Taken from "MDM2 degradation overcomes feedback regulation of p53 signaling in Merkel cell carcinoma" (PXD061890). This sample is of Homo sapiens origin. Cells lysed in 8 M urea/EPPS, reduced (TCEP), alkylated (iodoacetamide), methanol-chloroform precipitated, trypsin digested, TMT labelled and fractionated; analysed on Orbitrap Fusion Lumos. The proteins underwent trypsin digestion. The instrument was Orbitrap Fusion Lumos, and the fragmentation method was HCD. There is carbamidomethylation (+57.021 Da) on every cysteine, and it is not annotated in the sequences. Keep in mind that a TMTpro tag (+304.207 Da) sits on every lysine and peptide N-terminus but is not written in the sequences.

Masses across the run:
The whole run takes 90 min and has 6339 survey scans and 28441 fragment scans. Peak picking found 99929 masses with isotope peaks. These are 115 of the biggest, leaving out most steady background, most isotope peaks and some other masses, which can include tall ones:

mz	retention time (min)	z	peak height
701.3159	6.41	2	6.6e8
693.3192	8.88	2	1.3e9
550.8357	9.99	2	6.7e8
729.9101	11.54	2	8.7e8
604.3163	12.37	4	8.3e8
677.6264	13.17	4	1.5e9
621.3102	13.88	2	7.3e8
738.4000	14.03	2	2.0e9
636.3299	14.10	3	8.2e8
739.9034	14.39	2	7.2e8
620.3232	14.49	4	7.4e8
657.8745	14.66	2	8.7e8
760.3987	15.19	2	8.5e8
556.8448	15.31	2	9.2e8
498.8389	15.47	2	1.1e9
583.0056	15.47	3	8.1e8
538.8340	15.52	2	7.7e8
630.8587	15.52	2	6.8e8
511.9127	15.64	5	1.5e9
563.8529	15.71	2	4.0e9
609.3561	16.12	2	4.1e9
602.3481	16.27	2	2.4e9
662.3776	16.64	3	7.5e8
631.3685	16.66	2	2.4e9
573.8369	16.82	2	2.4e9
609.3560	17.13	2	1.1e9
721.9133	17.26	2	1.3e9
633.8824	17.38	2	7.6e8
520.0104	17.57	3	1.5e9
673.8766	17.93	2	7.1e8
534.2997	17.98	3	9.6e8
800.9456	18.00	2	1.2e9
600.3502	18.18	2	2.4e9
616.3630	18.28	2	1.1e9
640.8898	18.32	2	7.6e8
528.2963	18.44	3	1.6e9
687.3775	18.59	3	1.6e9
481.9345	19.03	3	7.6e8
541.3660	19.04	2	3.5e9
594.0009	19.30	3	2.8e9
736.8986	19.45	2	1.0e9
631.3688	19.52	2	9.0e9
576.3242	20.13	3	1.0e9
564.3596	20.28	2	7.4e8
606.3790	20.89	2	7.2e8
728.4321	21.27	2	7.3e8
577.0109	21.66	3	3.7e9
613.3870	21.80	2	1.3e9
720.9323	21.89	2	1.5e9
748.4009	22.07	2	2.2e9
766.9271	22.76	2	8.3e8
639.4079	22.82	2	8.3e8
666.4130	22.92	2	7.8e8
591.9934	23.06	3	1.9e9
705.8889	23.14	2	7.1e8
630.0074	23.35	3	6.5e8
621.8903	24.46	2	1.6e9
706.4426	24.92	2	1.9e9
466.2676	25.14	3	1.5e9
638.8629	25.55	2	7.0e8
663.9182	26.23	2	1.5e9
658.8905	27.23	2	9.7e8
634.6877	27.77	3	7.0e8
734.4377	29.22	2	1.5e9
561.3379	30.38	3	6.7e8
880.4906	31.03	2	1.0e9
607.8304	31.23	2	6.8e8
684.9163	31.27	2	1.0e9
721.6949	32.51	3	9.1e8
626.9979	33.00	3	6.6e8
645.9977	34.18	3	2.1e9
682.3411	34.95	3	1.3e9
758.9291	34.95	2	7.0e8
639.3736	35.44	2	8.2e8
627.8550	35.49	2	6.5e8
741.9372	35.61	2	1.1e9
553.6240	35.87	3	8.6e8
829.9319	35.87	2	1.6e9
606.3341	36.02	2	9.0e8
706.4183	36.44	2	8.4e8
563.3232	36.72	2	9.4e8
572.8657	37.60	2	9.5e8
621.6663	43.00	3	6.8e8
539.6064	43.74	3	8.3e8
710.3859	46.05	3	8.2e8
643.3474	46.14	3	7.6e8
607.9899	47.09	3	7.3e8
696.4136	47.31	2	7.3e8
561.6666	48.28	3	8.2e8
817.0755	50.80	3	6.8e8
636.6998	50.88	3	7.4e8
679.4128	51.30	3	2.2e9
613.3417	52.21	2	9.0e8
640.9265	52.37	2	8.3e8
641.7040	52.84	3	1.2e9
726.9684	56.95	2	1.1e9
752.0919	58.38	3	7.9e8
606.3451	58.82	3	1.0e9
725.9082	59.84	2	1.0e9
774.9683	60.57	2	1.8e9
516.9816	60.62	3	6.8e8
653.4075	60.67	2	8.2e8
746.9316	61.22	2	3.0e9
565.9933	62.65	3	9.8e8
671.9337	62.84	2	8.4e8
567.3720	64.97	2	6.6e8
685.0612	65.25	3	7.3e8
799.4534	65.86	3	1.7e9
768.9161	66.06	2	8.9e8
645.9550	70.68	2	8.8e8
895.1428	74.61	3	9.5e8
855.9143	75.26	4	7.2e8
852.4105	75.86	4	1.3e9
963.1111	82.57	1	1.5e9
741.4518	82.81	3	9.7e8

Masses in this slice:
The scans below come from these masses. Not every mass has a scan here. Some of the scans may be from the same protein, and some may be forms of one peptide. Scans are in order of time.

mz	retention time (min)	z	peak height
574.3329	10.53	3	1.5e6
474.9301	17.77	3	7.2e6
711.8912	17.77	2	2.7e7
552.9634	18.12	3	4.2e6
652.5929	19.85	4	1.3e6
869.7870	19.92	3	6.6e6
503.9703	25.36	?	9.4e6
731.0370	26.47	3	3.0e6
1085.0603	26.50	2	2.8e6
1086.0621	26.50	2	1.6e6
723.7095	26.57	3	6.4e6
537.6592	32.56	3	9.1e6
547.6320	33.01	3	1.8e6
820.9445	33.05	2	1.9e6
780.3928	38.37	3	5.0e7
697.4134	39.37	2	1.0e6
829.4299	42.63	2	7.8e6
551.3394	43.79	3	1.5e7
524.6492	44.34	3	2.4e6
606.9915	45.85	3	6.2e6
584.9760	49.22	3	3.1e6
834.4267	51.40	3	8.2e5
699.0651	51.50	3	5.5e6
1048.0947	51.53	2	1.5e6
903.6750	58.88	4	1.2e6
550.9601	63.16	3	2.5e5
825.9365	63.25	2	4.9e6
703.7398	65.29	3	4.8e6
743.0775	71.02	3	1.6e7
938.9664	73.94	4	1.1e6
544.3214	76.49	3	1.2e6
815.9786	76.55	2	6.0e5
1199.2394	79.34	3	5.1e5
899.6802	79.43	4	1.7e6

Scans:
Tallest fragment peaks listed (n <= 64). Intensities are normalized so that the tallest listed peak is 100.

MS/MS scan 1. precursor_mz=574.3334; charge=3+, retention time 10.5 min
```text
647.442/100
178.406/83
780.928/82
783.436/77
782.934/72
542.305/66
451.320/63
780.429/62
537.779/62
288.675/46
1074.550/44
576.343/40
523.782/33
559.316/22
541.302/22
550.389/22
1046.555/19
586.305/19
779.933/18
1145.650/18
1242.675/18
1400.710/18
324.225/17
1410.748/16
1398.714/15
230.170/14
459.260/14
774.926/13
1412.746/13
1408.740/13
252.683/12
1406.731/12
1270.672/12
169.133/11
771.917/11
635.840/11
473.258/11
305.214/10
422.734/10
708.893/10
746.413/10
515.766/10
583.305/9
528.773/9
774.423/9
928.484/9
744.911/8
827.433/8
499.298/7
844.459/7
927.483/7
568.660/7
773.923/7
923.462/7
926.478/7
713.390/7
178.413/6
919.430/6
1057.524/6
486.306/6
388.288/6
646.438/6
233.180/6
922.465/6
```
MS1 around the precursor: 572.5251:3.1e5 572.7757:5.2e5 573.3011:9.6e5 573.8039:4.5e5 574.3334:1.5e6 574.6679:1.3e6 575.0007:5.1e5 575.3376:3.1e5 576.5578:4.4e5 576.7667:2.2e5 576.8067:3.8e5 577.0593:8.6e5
Explained peaks:
451.32: y1
550.39: y2
647.44: y3
324.23: y3^2
1145.65: y8
576.34: b2
288.68: b2^2
844.46: b5
422.73: b5^2
473.26: b6^2
1074.55: b7
537.78: b7^2
586.31: b8^2
1270.67: b9
635.84: b9^2
1242.68: y9-18
559.32: b2-17
713.39: b4-17
827.43: b5-17
928.48: b6-17
1057.52: b7-17
528.77: b7-18^2
1046.56: a7
568.66: parent-17^3
305.21: intact tag
Proposed peptide: RDPGNTEPVK (prob. 99%)

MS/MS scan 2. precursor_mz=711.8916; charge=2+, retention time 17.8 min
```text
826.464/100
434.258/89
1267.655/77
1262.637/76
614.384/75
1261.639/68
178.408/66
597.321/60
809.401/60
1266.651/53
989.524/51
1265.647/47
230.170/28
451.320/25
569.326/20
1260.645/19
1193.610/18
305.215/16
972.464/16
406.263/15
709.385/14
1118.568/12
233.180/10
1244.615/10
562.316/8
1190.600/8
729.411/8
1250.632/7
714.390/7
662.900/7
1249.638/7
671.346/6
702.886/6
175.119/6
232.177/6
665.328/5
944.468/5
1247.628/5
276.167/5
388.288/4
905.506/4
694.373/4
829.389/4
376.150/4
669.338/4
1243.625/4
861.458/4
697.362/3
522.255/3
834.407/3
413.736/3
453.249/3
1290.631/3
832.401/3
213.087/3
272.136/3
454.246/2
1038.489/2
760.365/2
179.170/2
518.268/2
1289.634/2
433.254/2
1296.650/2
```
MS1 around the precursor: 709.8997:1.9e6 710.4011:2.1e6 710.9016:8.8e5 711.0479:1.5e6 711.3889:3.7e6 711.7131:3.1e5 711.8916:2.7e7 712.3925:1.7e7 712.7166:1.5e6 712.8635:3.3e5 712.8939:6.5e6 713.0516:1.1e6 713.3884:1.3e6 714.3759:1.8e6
Explained peaks:
175.12: y1
518.27: y4
714.39: y6
861.46: y7
989.52: y9
434.26: b1
562.32: b3
709.39: b4
905.51: b6
272.14: y2-17
697.36: y6-17
406.26: a1
702.89: parent-18^2
305.22: intact tag
Proposed peptide: EGAFPVTQNR (prob. 90%)

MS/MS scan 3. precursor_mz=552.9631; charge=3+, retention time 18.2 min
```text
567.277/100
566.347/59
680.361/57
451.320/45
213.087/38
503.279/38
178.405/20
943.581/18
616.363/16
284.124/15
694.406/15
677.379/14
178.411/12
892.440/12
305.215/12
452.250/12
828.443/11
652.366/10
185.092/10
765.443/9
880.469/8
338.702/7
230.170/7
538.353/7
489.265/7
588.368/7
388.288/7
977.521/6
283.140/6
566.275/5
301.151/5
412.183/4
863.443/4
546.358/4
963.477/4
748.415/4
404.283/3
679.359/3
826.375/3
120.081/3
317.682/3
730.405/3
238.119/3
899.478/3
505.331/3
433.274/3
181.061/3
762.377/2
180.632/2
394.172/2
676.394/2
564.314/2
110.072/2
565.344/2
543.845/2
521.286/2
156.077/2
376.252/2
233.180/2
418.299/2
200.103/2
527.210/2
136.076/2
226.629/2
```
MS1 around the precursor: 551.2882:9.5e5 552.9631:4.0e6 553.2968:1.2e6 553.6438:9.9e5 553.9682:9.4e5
Explained peaks:
451.32: y1
566.35: y2
694.41: y3
765.44: y4
880.47: y5
977.52: y6
489.27: y6^2
452.25: b1
567.28: b2
680.36: b3
892.44: b5
963.48: b6
676.39: y3-18
677.38: y3-17
338.70: y3-18^2
748.42: y4-17
863.44: y5-17
503.28: b2-64
616.36: b3-64
828.44: b5-64
899.48: b6-64
652.37: a3
185.09: int(PD-28)
200.10: int(AQ)
213.09: int(PD)
284.12: int(PDA)
412.18: int(PDAQ)
527.21: int(PDAQD)
305.22: intact tag
Proposed peptide: M[Oxidation]DLPDAQDK (prob. 99%)

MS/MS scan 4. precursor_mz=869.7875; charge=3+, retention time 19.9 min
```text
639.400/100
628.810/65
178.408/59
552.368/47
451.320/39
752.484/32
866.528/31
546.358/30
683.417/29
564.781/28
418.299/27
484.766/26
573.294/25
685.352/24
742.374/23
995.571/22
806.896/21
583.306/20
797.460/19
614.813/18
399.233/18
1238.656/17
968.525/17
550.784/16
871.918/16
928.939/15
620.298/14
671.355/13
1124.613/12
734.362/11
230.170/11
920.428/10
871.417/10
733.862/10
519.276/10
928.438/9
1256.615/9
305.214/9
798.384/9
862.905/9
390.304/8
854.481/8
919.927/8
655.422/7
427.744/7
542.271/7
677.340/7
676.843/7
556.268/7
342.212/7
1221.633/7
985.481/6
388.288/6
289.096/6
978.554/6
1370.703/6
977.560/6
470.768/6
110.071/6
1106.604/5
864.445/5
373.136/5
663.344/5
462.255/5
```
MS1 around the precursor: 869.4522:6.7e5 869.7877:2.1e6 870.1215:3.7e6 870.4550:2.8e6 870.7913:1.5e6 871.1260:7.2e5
Explained peaks:
451.32: y1
552.37: y2
639.40: y3
752.48: y4
866.53: y5
995.57: y6
1124.61: y7
1238.66: y8
418.30: b1
546.36: b2
683.42: b3
342.21: b3^2
797.46: b4
399.23: b4^2
854.48: b5
427.74: b5^2
968.53: b6
484.77: b6^2
564.78: b7^2
1256.62: b8
628.81: b8^2
685.35: b9^2
742.37: b10^2
806.90: b11^2
871.42: b12^2
928.44: b13^2
977.56: y6-18
1106.60: y7-18
1221.63: y8-17
556.27: b7-17^2
620.30: b8-17^2
676.84: b9-17^2
733.86: b10-17^2
798.38: b11-17^2
862.91: b12-17^2
919.93: b13-17^2
390.30: a1
655.42: a3
289.10: int(CQ)
373.14: int(NEE)
110.07: Imm-H
305.21: intact tag
677.34: b9-17^2 M+1
734.36: b10-17^2 M+1
871.92: b12^2 M+1
920.43: b13-17^2 M+1
928.94: b13^2 M+1
Proposed peptide: IQHNGNCQLNEENLSTK (prob. 99%)

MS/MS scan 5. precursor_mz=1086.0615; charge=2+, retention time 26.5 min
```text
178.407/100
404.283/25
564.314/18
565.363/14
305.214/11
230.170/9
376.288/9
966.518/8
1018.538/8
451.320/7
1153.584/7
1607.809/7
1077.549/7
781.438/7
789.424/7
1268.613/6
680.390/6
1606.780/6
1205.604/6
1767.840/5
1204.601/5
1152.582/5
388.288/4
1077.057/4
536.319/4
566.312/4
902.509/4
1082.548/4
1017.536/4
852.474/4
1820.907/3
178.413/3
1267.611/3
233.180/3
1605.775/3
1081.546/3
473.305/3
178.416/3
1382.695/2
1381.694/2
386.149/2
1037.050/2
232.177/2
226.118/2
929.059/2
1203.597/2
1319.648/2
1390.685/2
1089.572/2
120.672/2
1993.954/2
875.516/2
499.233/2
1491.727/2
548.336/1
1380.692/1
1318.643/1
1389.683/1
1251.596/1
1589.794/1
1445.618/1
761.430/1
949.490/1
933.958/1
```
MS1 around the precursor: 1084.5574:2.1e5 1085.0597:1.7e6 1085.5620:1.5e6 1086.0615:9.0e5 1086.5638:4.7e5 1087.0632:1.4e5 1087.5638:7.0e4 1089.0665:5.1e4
Explained peaks:
451.32: y1
565.36: y2
680.39: y3
781.44: y4
852.47: y5
966.52: y6
1081.55: y7
1152.58: y8
1267.61: y9
1380.69: y10
404.28: b1
564.31: b2
789.42: b4
902.51: b5
1017.54: b6
1203.60: b8
548.34: y2-17
949.49: y6-17
1491.73: y11-17
376.29: a1
536.32: a2
761.43: a4
386.15: int(CPQ)
499.23: int(CPQI)
305.21: intact tag
1018.54: b6 M+1
1082.55: y7 M+1
1153.58: y8 M+1
1204.60: b8 M+1
1205.60: b8 M+2
1268.61: y9 M+1
1381.69: y10 M+1
1382.70: y10 M+2
Proposed peptide: VCPQIDADNATDNK with an M+2 precursor (prob. 99%)

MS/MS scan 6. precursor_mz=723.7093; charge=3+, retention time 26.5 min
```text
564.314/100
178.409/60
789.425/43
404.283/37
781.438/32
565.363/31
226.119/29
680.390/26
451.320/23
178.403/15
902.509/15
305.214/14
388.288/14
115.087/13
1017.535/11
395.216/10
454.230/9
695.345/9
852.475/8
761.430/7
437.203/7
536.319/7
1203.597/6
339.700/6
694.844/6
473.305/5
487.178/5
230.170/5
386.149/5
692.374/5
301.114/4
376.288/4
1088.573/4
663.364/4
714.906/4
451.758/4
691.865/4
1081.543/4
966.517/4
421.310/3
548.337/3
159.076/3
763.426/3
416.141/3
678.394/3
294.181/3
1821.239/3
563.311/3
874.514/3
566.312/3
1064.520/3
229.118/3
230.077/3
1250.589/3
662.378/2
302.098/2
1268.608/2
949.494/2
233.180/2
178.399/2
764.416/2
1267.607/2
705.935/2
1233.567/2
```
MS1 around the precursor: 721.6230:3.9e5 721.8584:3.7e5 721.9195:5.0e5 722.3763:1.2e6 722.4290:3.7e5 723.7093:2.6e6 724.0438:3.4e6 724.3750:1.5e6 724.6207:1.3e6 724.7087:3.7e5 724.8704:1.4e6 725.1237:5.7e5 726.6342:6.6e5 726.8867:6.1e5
Explained peaks:
451.32: y1
565.36: y2
680.39: y3
781.44: y4
852.48: y5
966.52: y6
1081.54: y7
1267.61: y9
404.28: b1
564.31: b2
789.43: b4
902.51: b5
1017.54: b6
1088.57: b7
1203.60: b8
548.34: y2-17
662.38: y3-18
663.36: y3-17
763.43: y4-18
764.42: y4-17
949.49: y6-17
1064.52: y7-17
1250.59: y9-17
376.29: a1
536.32: a2
761.43: a4
874.51: a5
226.12: int(PQ)
229.12: int(ID)
230.08: int(DN)
301.11: int(ADN)
302.10: int(DAD)
386.15: int(CPQ)
416.14: int(DADN)
454.23: int(PQID)
305.21: intact tag
1268.61: y9 M+1
Proposed peptide: VCPQIDADNATDNK (prob. 99%)

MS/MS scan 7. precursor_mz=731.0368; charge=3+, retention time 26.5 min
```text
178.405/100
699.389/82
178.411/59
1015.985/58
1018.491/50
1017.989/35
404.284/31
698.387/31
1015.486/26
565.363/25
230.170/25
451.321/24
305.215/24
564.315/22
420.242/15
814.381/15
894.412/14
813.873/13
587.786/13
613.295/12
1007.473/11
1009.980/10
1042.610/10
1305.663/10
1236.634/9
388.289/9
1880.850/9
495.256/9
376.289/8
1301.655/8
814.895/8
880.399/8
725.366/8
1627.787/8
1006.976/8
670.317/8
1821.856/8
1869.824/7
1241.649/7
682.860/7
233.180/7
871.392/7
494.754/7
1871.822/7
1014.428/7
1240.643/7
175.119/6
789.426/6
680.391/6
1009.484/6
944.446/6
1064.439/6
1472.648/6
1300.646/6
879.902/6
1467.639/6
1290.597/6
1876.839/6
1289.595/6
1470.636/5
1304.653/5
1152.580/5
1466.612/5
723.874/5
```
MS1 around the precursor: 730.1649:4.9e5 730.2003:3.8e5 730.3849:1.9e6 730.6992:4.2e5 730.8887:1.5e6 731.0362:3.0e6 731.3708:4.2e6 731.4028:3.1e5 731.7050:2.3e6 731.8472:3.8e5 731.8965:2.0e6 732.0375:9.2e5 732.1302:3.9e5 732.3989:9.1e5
Relative to scan 6, this peptide measures about 21.98 Da heavier. Shared peaks include that scan's b1, b2, b4, y1, y2 and y3. Moved by the same mass: that scan's y9 to 1289.60.
Explained peaks:
451.32: y1
565.36: y2
680.39: y3
1152.58: y8
1289.60: y9
1627.79: y12
894.41: y13^2
404.28: b1
564.32: b2
789.43: b4
376.29: a1
725.37: parent-17^3
305.22: intact tag
1290.60: y9 M+1
Proposed peptide: VCPQIDADNATDNK, carrying a sodium ion in place of a proton (+21.982 Da) at an undetermined site (prob. 90%)

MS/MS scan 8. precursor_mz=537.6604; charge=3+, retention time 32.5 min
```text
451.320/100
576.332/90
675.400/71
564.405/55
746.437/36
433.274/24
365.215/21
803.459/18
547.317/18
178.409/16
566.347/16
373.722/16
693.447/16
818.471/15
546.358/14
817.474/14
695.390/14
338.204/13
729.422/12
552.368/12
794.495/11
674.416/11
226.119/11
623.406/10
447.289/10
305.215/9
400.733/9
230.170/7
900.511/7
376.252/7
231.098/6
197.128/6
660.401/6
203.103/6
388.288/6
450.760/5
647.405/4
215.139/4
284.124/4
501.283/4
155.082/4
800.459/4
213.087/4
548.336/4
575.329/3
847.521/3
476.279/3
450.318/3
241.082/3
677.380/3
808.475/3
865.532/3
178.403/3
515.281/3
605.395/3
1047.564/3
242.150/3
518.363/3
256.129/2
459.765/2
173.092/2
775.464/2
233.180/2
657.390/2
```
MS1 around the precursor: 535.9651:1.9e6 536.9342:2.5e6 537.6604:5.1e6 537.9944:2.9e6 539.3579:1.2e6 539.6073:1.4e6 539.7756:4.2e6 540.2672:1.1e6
Explained peaks:
451.32: y1
564.41: y2
693.45: y3
794.50: y4
865.53: y5
433.27: y5^2
376.25: b1
447.29: b2
576.33: b3
675.40: b4
746.44: b5
817.47: b6
1047.56: b8
847.52: y5-18
657.39: b4-18
900.51: b7-18
548.34: a3
647.41: a4
155.08: int(AT-18)
173.09: int(AT)
203.10: int(TE-28)
213.09: int(TE-18)
231.10: int(TE)
242.15: int(VAA)
305.22: intact tag
Proposed peptide: AAEVAATEIK (prob. 99%)

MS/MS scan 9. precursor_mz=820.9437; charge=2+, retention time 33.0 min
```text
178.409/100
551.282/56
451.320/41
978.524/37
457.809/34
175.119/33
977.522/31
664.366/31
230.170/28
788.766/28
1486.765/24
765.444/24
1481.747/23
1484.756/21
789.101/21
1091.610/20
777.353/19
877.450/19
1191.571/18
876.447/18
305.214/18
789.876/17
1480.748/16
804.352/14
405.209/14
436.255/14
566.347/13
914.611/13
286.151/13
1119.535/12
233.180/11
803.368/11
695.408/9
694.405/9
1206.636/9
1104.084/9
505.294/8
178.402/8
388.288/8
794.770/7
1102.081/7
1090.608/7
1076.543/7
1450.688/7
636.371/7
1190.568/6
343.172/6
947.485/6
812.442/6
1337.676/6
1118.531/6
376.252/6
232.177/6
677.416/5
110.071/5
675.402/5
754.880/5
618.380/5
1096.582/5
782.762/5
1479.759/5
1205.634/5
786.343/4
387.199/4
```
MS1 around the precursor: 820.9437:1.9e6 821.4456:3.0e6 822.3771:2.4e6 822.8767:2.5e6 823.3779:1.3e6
Against scan 3, the neutral mass is about 15.99 Da lighter. Recurring here: that scan's y1, y2, y3, y4 and y6. Moved by the same mass: that scan's b1 to 436.26, b2 to 551.28, b3 to 664.37, b5 to 876.45, b6 to 947.49.
Explained peaks:
451.32: y1
566.35: y2
694.41: y3
765.44: y4
977.52: y6
1090.61: y7
1205.63: y8
436.26: b1
551.28: b2
664.37: b3
876.45: b5
947.49: b6
1190.57: b8
636.37: a3
305.21: intact tag
877.45: b5 M+1
978.52: y6 M+1
Proposed peptide: MDLPDAQDK (prob. 99%)

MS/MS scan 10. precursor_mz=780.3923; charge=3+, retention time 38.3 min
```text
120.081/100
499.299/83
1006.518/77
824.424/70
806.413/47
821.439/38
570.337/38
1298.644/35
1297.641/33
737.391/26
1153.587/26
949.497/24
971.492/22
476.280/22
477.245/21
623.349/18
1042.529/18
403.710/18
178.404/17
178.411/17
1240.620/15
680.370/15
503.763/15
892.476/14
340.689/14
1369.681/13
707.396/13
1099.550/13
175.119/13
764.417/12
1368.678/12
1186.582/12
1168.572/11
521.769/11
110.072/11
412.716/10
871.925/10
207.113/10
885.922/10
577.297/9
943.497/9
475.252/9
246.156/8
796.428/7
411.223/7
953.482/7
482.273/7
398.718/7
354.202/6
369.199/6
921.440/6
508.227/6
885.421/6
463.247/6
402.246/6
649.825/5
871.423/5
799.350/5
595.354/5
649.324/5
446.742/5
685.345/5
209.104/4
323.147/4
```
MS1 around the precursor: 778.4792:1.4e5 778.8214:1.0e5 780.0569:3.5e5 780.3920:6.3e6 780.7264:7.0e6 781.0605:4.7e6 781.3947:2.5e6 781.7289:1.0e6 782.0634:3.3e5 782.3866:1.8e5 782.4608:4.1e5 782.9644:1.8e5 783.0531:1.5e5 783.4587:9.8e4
Explained peaks:
175.12: y1
246.16: y2
402.25: y4
499.30: y5
570.34: y6
707.40: y7
354.20: y7^2
764.42: y8
821.44: y9
411.22: y9^2
892.48: y10
446.74: y10^2
949.50: y11
475.25: y11^2
1006.52: y12
503.76: y12^2
1153.59: y13
577.30: y13^2
1240.62: y14
1297.64: y15
649.32: y15^2
1368.68: y16
476.28: b2
623.35: b3
680.37: b4
737.39: b5
824.42: b6
971.49: b7
1042.53: b8
1099.55: b9
1186.58: b10
885.42: b17^2
482.27: y5-17
806.41: b6-18
953.48: b7-18
1168.57: b10-18
595.35: a3
796.43: a6
943.50: a7
209.10: int(HA)
323.15: int(AGGH)
110.07: Imm-H
120.08: Imm-F
649.83: y15^2 M+1
885.92: b17^2 M+1
1298.64: y15 M+1
1369.68: y16 M+1
Proposed peptide: GNFGGSFAGSFGGAGGHAPGVAR (prob. 99%)

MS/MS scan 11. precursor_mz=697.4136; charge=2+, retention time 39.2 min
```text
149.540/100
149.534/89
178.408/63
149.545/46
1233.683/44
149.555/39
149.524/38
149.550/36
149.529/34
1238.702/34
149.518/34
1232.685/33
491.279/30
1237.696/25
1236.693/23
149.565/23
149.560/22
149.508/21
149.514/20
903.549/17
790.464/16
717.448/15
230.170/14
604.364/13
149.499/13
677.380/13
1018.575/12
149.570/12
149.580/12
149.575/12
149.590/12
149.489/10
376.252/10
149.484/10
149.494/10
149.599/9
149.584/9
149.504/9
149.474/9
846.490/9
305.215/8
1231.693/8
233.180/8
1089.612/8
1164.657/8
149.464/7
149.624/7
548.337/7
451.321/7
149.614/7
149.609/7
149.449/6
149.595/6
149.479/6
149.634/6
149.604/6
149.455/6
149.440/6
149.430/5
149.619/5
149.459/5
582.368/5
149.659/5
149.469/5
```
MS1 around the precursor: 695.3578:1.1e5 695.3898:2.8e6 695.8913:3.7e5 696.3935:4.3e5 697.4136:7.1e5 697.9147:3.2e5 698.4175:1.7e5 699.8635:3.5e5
Explained peaks:
451.32: y1
548.34: y2
677.38: y3
790.46: y4
903.55: y5
1018.58: y6
376.25: b1
491.28: b2
604.36: b3
717.45: b4
846.49: b5
305.22: intact tag
Proposed peptide: ADILED[Dehydrated]K (prob. 40%)

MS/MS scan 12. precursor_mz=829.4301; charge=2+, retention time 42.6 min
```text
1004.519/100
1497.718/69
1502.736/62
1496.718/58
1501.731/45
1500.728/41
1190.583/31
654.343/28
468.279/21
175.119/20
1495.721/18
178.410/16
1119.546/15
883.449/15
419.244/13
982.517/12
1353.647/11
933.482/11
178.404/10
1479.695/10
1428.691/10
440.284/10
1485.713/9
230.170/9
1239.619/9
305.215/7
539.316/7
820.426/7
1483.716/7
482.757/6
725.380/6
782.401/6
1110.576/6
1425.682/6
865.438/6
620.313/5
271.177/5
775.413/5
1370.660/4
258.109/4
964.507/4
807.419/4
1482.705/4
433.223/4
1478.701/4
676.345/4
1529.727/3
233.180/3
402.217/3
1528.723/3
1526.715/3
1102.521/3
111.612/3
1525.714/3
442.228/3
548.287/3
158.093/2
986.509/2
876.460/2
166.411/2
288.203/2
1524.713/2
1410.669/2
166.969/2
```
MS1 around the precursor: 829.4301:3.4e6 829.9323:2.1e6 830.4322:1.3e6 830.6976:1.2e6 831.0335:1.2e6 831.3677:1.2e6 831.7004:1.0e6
Explained peaks:
175.12: y1
288.20: y2
419.24: y3
548.29: y4
676.35: y5
775.41: y6
876.46: y7
933.48: y8
1004.52: y9
1119.55: y10
1190.58: y11
468.28: b1
539.32: b2
654.34: b3
725.38: b4
782.40: b5
883.45: b6
982.52: b7
1110.58: b8
1239.62: b9
1370.66: b10
158.09: y1-17
271.18: y2-17
402.22: y3-17
986.51: y9-18
1102.52: y10-17
865.44: b6-18
964.51: b7-18
440.28: a1
820.43: parent-18^2
258.11: int(QE)
305.22: intact tag
Proposed peptide: YADAGTVQEMLR (prob. 99%)

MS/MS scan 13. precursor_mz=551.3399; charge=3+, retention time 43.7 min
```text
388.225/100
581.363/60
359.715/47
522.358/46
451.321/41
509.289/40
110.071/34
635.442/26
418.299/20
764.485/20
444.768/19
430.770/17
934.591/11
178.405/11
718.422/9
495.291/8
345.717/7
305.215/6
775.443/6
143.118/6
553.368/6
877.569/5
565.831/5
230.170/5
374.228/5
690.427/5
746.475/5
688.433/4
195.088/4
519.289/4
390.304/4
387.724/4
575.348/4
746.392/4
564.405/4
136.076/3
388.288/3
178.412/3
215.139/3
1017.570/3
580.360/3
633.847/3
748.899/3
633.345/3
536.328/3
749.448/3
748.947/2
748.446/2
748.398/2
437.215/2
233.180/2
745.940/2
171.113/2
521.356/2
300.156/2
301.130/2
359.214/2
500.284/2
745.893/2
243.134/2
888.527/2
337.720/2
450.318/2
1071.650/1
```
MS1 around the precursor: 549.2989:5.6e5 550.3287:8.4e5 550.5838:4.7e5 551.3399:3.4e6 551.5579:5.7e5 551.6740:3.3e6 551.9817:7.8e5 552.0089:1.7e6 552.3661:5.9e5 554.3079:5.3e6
Explained peaks:
451.32: y1
522.36: y2
635.44: y3
764.49: y4
877.57: y5
934.59: y6
1071.65: y7
536.33: y7^2
418.30: b1
581.36: b2
718.42: b3
359.72: b3^2
775.44: b4
388.23: b4^2
888.53: b5
444.77: b5^2
1017.57: b6
509.29: b6^2
565.83: b7^2
746.48: y4-18
430.77: y5-17^2
500.28: b6-18^2
390.30: a1
553.37: a2
690.43: a3
143.12: int(GL-28)
171.11: int(GL)
195.09: int(HG)
215.14: int(LE-28)
243.13: int(LE)
300.16: int(GLE)
301.13: int(YH)
437.22: int(HGLE)
110.07: Imm-H
136.08: Imm-Y
305.22: intact tag
Proposed peptide: LYHGLELAK (prob. 99%)

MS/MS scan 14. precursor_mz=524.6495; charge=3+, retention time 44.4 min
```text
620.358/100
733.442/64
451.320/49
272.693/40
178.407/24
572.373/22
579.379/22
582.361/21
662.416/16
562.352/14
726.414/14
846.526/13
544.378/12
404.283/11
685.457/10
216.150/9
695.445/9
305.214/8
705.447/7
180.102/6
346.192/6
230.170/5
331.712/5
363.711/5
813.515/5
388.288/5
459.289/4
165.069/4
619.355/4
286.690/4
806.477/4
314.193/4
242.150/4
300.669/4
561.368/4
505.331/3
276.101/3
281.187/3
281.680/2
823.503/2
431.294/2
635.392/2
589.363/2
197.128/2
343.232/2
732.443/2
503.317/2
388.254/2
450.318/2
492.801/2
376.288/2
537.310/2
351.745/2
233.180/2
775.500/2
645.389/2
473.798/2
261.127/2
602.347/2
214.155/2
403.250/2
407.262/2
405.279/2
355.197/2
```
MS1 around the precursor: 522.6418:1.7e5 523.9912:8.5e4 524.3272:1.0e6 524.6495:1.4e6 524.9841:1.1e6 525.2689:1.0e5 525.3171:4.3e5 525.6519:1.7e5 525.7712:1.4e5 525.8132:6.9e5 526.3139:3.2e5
Explained peaks:
451.32: y1
579.38: y2
726.41: y3
363.71: y3^2
404.28: b1
505.33: b2
620.36: b3
733.44: b4
846.53: b5
561.37: y2-18
562.35: y2-17
281.68: y2-17^2
662.42: y3-64
331.71: y3-64^2
355.20: y3-17^2
775.50: y4-64
602.35: b3-18
376.29: a1
705.45: a4
503.32: parent-64^3
261.13: int(IM[Oxidation])
276.10: int(M[Oxidation]Q)
305.21: intact tag
Proposed peptide: VTDIIM[Oxidation]QK (prob. 99%)

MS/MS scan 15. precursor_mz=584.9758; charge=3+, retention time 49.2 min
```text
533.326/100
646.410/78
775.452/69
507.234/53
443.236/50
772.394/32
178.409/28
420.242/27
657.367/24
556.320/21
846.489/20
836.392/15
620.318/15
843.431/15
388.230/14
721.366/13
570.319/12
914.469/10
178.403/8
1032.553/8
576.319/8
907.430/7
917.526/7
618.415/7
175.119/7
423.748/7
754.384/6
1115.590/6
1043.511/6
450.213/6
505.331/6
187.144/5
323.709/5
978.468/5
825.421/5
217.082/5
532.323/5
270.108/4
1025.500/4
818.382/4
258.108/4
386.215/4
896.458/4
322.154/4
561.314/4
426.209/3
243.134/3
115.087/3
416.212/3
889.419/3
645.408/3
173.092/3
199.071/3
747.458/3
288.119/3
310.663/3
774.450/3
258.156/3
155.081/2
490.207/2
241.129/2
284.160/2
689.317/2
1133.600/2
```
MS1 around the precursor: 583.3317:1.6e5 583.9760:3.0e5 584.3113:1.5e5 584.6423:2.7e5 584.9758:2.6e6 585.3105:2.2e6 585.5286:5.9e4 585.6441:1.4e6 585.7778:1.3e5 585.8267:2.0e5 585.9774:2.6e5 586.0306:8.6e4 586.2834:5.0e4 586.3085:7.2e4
Explained peaks:
175.12: y1
322.15: y2
450.21: y3
507.23: y4
620.32: y5
310.66: y5^2
721.37: y6
836.39: y7
907.43: y8
978.47: y9
420.24: b1
533.33: b2
646.41: b3
775.45: b4
846.49: b5
917.53: b6
1032.55: b7
1133.60: b8
258.16: y2-64
386.22: y3-64
443.24: y4-64
490.21: y4-17
556.32: y5-64
657.37: y6-64
772.39: y7-64
818.38: y7-18
843.43: y8-64
889.42: y8-18
914.47: y9-64
1043.51: y10-64
1115.59: b8-18
505.33: a2
618.42: a3
747.46: a4
199.07: int(DT-18)
217.08: int(DT)
243.13: int(IE)
258.11: int(AAD)
270.11: int(ADT-18)
288.12: int(ADT)
Proposed peptide: DLIEAADTIGQM[Oxidation]R (prob. 99%)

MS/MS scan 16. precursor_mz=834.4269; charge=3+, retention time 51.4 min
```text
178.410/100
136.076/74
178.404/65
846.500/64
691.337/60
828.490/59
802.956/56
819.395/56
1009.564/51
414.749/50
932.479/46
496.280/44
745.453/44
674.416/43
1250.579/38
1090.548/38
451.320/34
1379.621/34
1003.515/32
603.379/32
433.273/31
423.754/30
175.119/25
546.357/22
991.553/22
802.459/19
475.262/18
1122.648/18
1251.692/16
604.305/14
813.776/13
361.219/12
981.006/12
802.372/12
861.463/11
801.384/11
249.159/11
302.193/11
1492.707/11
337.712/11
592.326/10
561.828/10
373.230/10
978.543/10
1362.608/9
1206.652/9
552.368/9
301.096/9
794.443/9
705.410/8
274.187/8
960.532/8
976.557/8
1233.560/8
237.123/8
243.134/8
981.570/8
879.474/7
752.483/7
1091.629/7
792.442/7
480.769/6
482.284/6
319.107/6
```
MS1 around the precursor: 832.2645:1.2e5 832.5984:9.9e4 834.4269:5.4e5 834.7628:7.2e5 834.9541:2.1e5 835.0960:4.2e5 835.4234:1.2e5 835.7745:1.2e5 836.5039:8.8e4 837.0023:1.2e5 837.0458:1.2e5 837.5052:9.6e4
Explained peaks:
175.12: y1
274.19: y2
361.22: y3
475.26: y4
604.31: y5
691.34: y6
819.40: y7
932.48: y8
1003.52: y9
1090.55: y10
1250.58: y11
1379.62: y12
1492.71: y13
433.27: b1
546.36: b2
603.38: b3
674.42: b4
745.45: b5
846.50: b6
1009.56: b7
1122.65: b8
1251.69: b9
801.38: y7-18
802.37: y7-17
1233.56: y11-17
828.49: b6-18
991.55: b7-18
981.57: a7
243.13: int(IE)
301.10: int(CSA-18)
319.11: int(CSA)
136.08: Imm-Y
Proposed peptide: QIGAATYIECSALQSENSVR (prob. 99%)

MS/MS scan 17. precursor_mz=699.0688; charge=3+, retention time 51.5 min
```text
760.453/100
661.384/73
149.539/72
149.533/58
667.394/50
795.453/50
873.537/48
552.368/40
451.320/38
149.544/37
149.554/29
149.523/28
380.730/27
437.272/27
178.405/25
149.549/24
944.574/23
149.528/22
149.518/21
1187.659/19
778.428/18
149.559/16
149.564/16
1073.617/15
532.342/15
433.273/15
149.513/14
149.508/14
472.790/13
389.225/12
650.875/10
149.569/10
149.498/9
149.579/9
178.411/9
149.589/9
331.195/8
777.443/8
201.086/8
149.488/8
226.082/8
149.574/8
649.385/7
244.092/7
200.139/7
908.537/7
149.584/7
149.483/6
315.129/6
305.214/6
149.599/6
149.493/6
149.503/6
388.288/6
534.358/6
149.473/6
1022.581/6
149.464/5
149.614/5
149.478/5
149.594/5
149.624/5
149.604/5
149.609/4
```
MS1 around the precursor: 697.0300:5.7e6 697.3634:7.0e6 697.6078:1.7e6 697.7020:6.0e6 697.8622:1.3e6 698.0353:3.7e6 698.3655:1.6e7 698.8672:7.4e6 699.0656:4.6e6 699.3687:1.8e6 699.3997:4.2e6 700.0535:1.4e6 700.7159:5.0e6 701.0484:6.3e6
Explained peaks:
451.32: y1
552.37: y2
667.39: y3
795.45: y4
908.54: y5
1022.58: y6
433.27: b1
532.34: b2
661.38: b3
760.45: b4
873.54: b5
944.57: b6
1073.62: b7
1187.66: b8
534.36: y2-18
649.39: y3-18
777.44: y4-18
778.43: y4-17
389.23: y4-18^2
201.09: int(AE)
226.08: int(EN-18)
244.09: int(EN)
315.13: int(AEN)
305.21: intact tag
Proposed peptide: QVEVLAENIQDTK (prob. 99%)

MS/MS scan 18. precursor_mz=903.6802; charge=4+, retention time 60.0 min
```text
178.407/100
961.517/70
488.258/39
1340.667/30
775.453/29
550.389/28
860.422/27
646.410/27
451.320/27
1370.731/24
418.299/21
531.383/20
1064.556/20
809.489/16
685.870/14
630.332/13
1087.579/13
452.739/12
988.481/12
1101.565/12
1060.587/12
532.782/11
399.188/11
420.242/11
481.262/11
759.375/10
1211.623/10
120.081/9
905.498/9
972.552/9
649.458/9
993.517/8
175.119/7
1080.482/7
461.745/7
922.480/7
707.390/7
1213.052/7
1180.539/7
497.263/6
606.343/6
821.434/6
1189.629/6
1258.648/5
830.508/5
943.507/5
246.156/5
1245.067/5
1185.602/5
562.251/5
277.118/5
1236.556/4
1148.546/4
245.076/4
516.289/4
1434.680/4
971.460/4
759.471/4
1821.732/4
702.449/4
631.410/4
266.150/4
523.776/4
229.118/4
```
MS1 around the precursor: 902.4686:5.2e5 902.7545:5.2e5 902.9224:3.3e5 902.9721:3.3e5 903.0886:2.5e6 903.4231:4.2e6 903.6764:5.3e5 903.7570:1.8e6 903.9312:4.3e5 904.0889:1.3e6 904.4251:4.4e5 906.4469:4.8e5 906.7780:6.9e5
Explained peaks:
175.12: y1
516.29: y4
630.33: y5
759.38: y6
860.42: y7
988.48: y8
1101.57: y9
418.30: b1
531.38: b2
646.41: b3
775.45: b4
961.52: b6
1060.59: b7
1189.63: b8
971.46: y8-17
943.51: b6-18
1258.65: b9-18
120.08: Imm-F
Proposed peptide: IIDEEGVESINDM[Oxidation]FHENAM[Oxidation]LQTENNNLR (prob. 99%)

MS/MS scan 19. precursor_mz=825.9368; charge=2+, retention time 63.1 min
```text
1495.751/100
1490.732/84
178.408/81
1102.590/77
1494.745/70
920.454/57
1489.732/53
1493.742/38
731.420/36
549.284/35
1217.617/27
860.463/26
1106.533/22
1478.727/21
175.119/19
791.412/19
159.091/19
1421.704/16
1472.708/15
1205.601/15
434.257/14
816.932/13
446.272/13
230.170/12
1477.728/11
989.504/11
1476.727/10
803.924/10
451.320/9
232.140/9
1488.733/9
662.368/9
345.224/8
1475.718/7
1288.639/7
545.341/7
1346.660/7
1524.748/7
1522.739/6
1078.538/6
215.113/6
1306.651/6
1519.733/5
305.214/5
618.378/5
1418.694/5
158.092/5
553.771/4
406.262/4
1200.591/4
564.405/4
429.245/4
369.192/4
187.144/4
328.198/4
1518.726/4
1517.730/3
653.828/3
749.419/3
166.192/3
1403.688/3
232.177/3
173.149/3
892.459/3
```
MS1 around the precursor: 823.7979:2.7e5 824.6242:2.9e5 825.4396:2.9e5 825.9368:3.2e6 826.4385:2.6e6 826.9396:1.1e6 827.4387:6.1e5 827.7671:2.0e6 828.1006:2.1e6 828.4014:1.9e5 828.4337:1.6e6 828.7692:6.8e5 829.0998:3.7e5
Explained peaks:
175.12: y1
232.14: y2
345.22: y3
446.27: y4
545.34: y5
731.42: y6
860.46: y7
989.50: y8
1102.59: y9
1217.62: y10
434.26: b1
549.28: b2
662.37: b3
791.41: b4
920.45: b5
1106.53: b6
1205.60: b7
1306.65: b8
158.09: y1-17
215.11: y2-17
328.20: y3-17
429.25: y4-17
1200.59: y10-17
1288.64: b8-18
406.26: a1
892.46: a5
1078.54: a6
816.93: parent-18^2
159.09: Imm-W
305.21: intact tag
Proposed peptide: EDLEEWVTIGR (prob. 99%)

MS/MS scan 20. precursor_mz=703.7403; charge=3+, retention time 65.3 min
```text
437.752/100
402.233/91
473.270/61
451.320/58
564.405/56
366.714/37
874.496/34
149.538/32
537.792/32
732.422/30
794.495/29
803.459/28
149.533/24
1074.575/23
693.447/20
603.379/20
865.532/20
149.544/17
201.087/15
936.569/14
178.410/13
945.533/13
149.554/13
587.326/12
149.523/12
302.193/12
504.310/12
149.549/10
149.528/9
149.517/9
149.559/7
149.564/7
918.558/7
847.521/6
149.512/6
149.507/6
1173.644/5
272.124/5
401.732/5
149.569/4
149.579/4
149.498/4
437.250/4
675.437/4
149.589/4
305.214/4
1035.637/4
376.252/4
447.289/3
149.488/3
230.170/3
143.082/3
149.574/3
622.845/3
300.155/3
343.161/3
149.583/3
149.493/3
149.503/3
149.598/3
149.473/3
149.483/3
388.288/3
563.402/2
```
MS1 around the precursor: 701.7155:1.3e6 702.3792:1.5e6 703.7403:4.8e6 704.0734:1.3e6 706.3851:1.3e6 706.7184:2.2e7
Against scan 8, this peptide measures about 498.24 Da heavier. The peaks in common include that scan's b1, b2, y1, y2, y3, y4 and y5. Shifted by that mass: scan 8's b3 to 1074.58 (b9 here), b4 to 1173.64 (b10 here).
Explained peaks:
451.32: y1
564.41: y2
693.45: y3
794.50: y4
865.53: y5
936.57: y6
1035.64: y7
376.25: b1
447.29: b2
504.31: b3
603.38: b4
732.42: b5
803.46: b6
874.50: b7
945.53: b8
1074.58: b9
1173.64: b10
675.44: y3-18
847.52: y5-18
918.56: y6-18
272.12: int(EAA)
300.16: int(VEA)
343.16: int(EAAA)
305.21: intact tag
Proposed peptide: AAGVEAAAEVAATEIK (prob. 99%)

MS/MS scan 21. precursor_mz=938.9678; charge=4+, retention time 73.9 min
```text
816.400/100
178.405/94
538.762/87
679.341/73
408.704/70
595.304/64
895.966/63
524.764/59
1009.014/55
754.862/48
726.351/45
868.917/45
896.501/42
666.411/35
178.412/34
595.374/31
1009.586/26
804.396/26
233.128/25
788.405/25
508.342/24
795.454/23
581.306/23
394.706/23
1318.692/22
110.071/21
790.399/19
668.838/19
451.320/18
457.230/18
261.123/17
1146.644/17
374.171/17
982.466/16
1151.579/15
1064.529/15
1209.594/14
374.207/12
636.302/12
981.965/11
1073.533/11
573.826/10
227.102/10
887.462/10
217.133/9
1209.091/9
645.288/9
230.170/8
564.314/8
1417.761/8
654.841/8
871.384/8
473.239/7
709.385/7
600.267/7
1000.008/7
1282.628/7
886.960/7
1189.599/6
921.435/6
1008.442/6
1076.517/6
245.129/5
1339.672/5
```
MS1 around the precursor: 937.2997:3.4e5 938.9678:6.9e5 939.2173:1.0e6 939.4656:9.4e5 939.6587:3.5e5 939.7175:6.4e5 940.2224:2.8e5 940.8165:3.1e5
Explained peaks:
451.32: y1
508.34: y2
595.37: y3
666.41: y4
795.45: y5
896.50: y6
1009.59: y7
1146.64: y8
573.83: y8^2
1318.69: y10
1417.76: y11
709.39: y11^2
895.97: y14^2
1009.01: y16^2
1073.53: y17^2
1151.58: y19^2
1209.09: y20^2
1282.63: y21^2
564.31: b2
679.34: b3
816.40: b4
408.70: b4^2
457.23: b5^2
1076.52: b6
538.76: b6^2
1189.60: b7
595.30: b7^2
668.84: b8^2
726.35: b9^2
754.86: b10^2
804.40: b11^2
868.92: b12^2
981.97: b14^2
886.96: y14-18^2
1000.01: y16-18^2
1064.53: y17-18^2
788.41: a4
217.13: int(PF-28)
227.10: int(EP)
233.13: int(PY-28)
245.13: int(PF)
261.12: int(PY)
374.17: int(EPF)
374.21: int(PYL)
473.24: int(PFEV)
600.27: int(PEPFE)
636.30: int(PYLFD)
645.29: int(PFEVGD)
110.07: Imm-H
887.46: y14-18^2 M+1
982.47: b14^2 M+1
1209.59: y20^2 M+1
Proposed peptide: CVDHPYLFDGVEPEPFEVGDHLTEASGK (prob. 99%)

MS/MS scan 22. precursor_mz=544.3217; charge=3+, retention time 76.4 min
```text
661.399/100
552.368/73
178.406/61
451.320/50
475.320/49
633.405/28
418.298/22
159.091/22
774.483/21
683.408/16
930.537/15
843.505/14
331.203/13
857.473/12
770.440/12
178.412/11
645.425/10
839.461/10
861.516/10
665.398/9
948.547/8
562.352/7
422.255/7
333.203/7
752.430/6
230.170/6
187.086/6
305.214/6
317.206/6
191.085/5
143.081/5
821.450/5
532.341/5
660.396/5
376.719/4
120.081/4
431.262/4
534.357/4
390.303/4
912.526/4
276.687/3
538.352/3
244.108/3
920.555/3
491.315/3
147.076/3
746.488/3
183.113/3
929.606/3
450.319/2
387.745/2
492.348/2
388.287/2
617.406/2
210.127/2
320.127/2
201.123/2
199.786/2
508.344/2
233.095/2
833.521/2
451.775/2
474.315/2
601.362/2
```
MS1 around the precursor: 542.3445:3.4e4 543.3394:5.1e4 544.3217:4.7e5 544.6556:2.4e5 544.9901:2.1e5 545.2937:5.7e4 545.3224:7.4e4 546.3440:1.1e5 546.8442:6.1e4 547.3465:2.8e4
Explained peaks:
451.32: y1
552.37: y2
276.69: y2^2
683.41: y3
770.44: y4
857.47: y5
418.30: b1
475.32: b2
661.40: b3
774.48: b4
861.52: b5
948.55: b6
534.36: y2-18
665.40: y3-18
333.20: y3-18^2
752.43: y4-18
376.72: y4-18^2
839.46: y5-18
843.51: b5-18
930.54: b6-18
390.30: a1
633.41: a3
746.49: a4
833.52: a5
920.56: a6
183.11: int(LS-18)
201.12: int(LS)
233.10: int(MT)
244.11: int(GW)
320.13: int(SMT)
159.09: Imm-W
305.21: intact tag
Proposed peptide: LGWLSSMTK (prob. 99%)

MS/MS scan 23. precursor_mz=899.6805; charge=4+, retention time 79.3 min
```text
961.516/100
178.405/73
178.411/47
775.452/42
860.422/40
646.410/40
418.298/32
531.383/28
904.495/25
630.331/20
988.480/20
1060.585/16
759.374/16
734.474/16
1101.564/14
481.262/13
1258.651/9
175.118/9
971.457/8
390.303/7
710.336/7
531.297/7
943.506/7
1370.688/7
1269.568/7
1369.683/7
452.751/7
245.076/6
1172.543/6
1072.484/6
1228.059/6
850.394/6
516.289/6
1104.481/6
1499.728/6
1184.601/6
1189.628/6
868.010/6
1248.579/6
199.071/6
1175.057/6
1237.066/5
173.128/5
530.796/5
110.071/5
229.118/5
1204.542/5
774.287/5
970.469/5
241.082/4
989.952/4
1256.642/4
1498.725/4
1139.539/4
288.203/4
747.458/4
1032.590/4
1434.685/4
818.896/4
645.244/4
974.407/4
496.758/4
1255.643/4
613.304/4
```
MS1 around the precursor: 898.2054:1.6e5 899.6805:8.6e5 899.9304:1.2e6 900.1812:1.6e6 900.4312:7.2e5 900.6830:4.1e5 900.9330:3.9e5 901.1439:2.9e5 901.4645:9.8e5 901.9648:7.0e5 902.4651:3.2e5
Relative to scan 18, the neutral mass is about 16.00 Da lighter. Recurring here: scan 18's b8, y1, y4, y5, y6, y7, y8 and y9.
Explained peaks:
175.12: y1
288.20: y2
516.29: y4
630.33: y5
759.37: y6
860.42: y7
988.48: y8
1101.56: y9
850.39: y14^2
418.30: b1
531.38: b2
646.41: b3
775.45: b4
904.50: b5
961.52: b6
1060.59: b7
1189.63: b8
613.30: y5-17
970.47: y8-18
971.46: y8-17
1184.60: y10-64
1255.64: y11-64
1369.68: y12-64
1498.73: y13-64
943.51: b6-18
1258.65: b9-18
390.30: a1
747.46: a4
1032.59: a7
229.12: int(ID)
245.08: int(DE)
110.07: Imm-H
1256.64: y11-64 M+1
1370.69: y12-64 M+1
1499.73: y13-64 M+1
Proposed peptide: IIDEEGVESINDMFHENAM[Oxidation]LQTENNNLR (prob. 90%) or IIDEEGVESINDM[Oxidation]FHENAMLQTENNNLR (prob. 5%)
The doubt is over which residue is modified.

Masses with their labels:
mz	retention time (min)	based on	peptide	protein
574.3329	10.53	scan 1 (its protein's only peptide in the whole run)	RDPGNTEPVK	TSR1 (rests on one peptide)
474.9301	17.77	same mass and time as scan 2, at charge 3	EGAFPVTQNR	COG1
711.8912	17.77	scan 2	EGAFPVTQNR	COG1
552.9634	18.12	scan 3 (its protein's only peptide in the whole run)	M[Oxidation]DLPDAQDK	GTPBP10 (rests on one peptide)
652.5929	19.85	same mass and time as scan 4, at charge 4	IQHNGNCQLNEENLSTK	SREK1
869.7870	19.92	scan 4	IQHNGNCQLNEENLSTK	SREK1
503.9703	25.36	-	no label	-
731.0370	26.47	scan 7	VCPQIDADNATDNK and a sodium ion in place of a proton (+21.982 Da), position not fixed by the fragments	KIF21A
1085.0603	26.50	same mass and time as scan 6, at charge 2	VCPQIDADNATDNK	KIF21A
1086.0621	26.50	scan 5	VCPQIDADNATDNK with an M+2 precursor	KIF21A
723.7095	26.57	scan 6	VCPQIDADNATDNK	KIF21A
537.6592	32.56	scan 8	AAEVAATEIK	HNRNPM
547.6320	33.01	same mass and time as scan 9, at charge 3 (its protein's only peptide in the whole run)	MDLPDAQDK	GTPBP10 (rests on one peptide)
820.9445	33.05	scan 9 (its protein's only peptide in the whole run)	MDLPDAQDK	GTPBP10 (rests on one peptide)
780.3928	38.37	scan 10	GNFGGSFAGSFGGAGGHAPGVAR	HNRNPM
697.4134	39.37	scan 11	ADILED[Dehydrated]K (only a guess)	HNRNPM, if the peptide is right
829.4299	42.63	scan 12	YADAGTVQEMLR	COG1
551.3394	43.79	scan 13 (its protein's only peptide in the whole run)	LYHGLELAK	CDC45 (rests on one peptide)
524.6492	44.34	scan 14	VTDIIM[Oxidation]QK	KIF21A
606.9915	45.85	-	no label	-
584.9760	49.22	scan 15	DLIEAADTIGQM[Oxidation]R	COG1
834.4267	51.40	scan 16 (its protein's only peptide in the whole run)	QIGAATYIECSALQSENSVR	RND3 (rests on one peptide)
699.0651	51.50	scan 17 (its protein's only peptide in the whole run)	QVEVLAENIQDTK	ATAD5 (rests on one peptide)
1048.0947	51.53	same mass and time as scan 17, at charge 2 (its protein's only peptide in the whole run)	QVEVLAENIQDTK	ATAD5 (rests on one peptide)
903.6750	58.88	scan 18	IIDEEGVESINDM[Oxidation]FHENAM[Oxidation]LQTENNNLR	KIF21A
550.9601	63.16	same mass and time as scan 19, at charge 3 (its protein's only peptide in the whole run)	EDLEEWVTIGR	IPO4 (rests on one peptide)
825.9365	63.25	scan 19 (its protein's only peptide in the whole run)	EDLEEWVTIGR	IPO4 (rests on one peptide)
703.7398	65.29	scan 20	AAGVEAAAEVAATEIK	HNRNPM
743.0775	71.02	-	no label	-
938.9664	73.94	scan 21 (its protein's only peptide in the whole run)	CVDHPYLFDGVEPEPFEVGDHLTEASGK	CHD1L (rests on one peptide)
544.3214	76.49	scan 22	LGWLSSMTK	COG1
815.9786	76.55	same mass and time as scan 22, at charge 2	LGWLSSMTK	COG1
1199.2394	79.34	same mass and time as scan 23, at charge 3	IIDEEGVESINDMFHENAM[Oxidation]LQTENNNLR (site uncertain)	KIF21A
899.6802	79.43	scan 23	IIDEEGVESINDMFHENAM[Oxidation]LQTENNNLR (site uncertain)	KIF21A

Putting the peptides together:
- Scans 2, 12, 15 and 22: 4 peptides of Conserved oligomeric Golgi complex subunit 1 (COG1, Q8WTW3). These scans cover residues 58-70, 560-571, 796-805 and 972-980 of its 980 residues.
- Scans 5, 6, 7, 14, 18 and 23: 3 peptides of Kinesin-like protein KIF21A (KIF21A, Q7Z4S6). These scans cover residues 239-252, 409-436 and 930-937 of its 1674 residues.
- Scans 8, 10 and 20: 3 peptides of Heterogeneous nuclear ribonucleoprotein M (HNRNPM, P52272). These scans cover residues 2-17 and 628-650 of its 730 residues. Scan 11 may belong here too.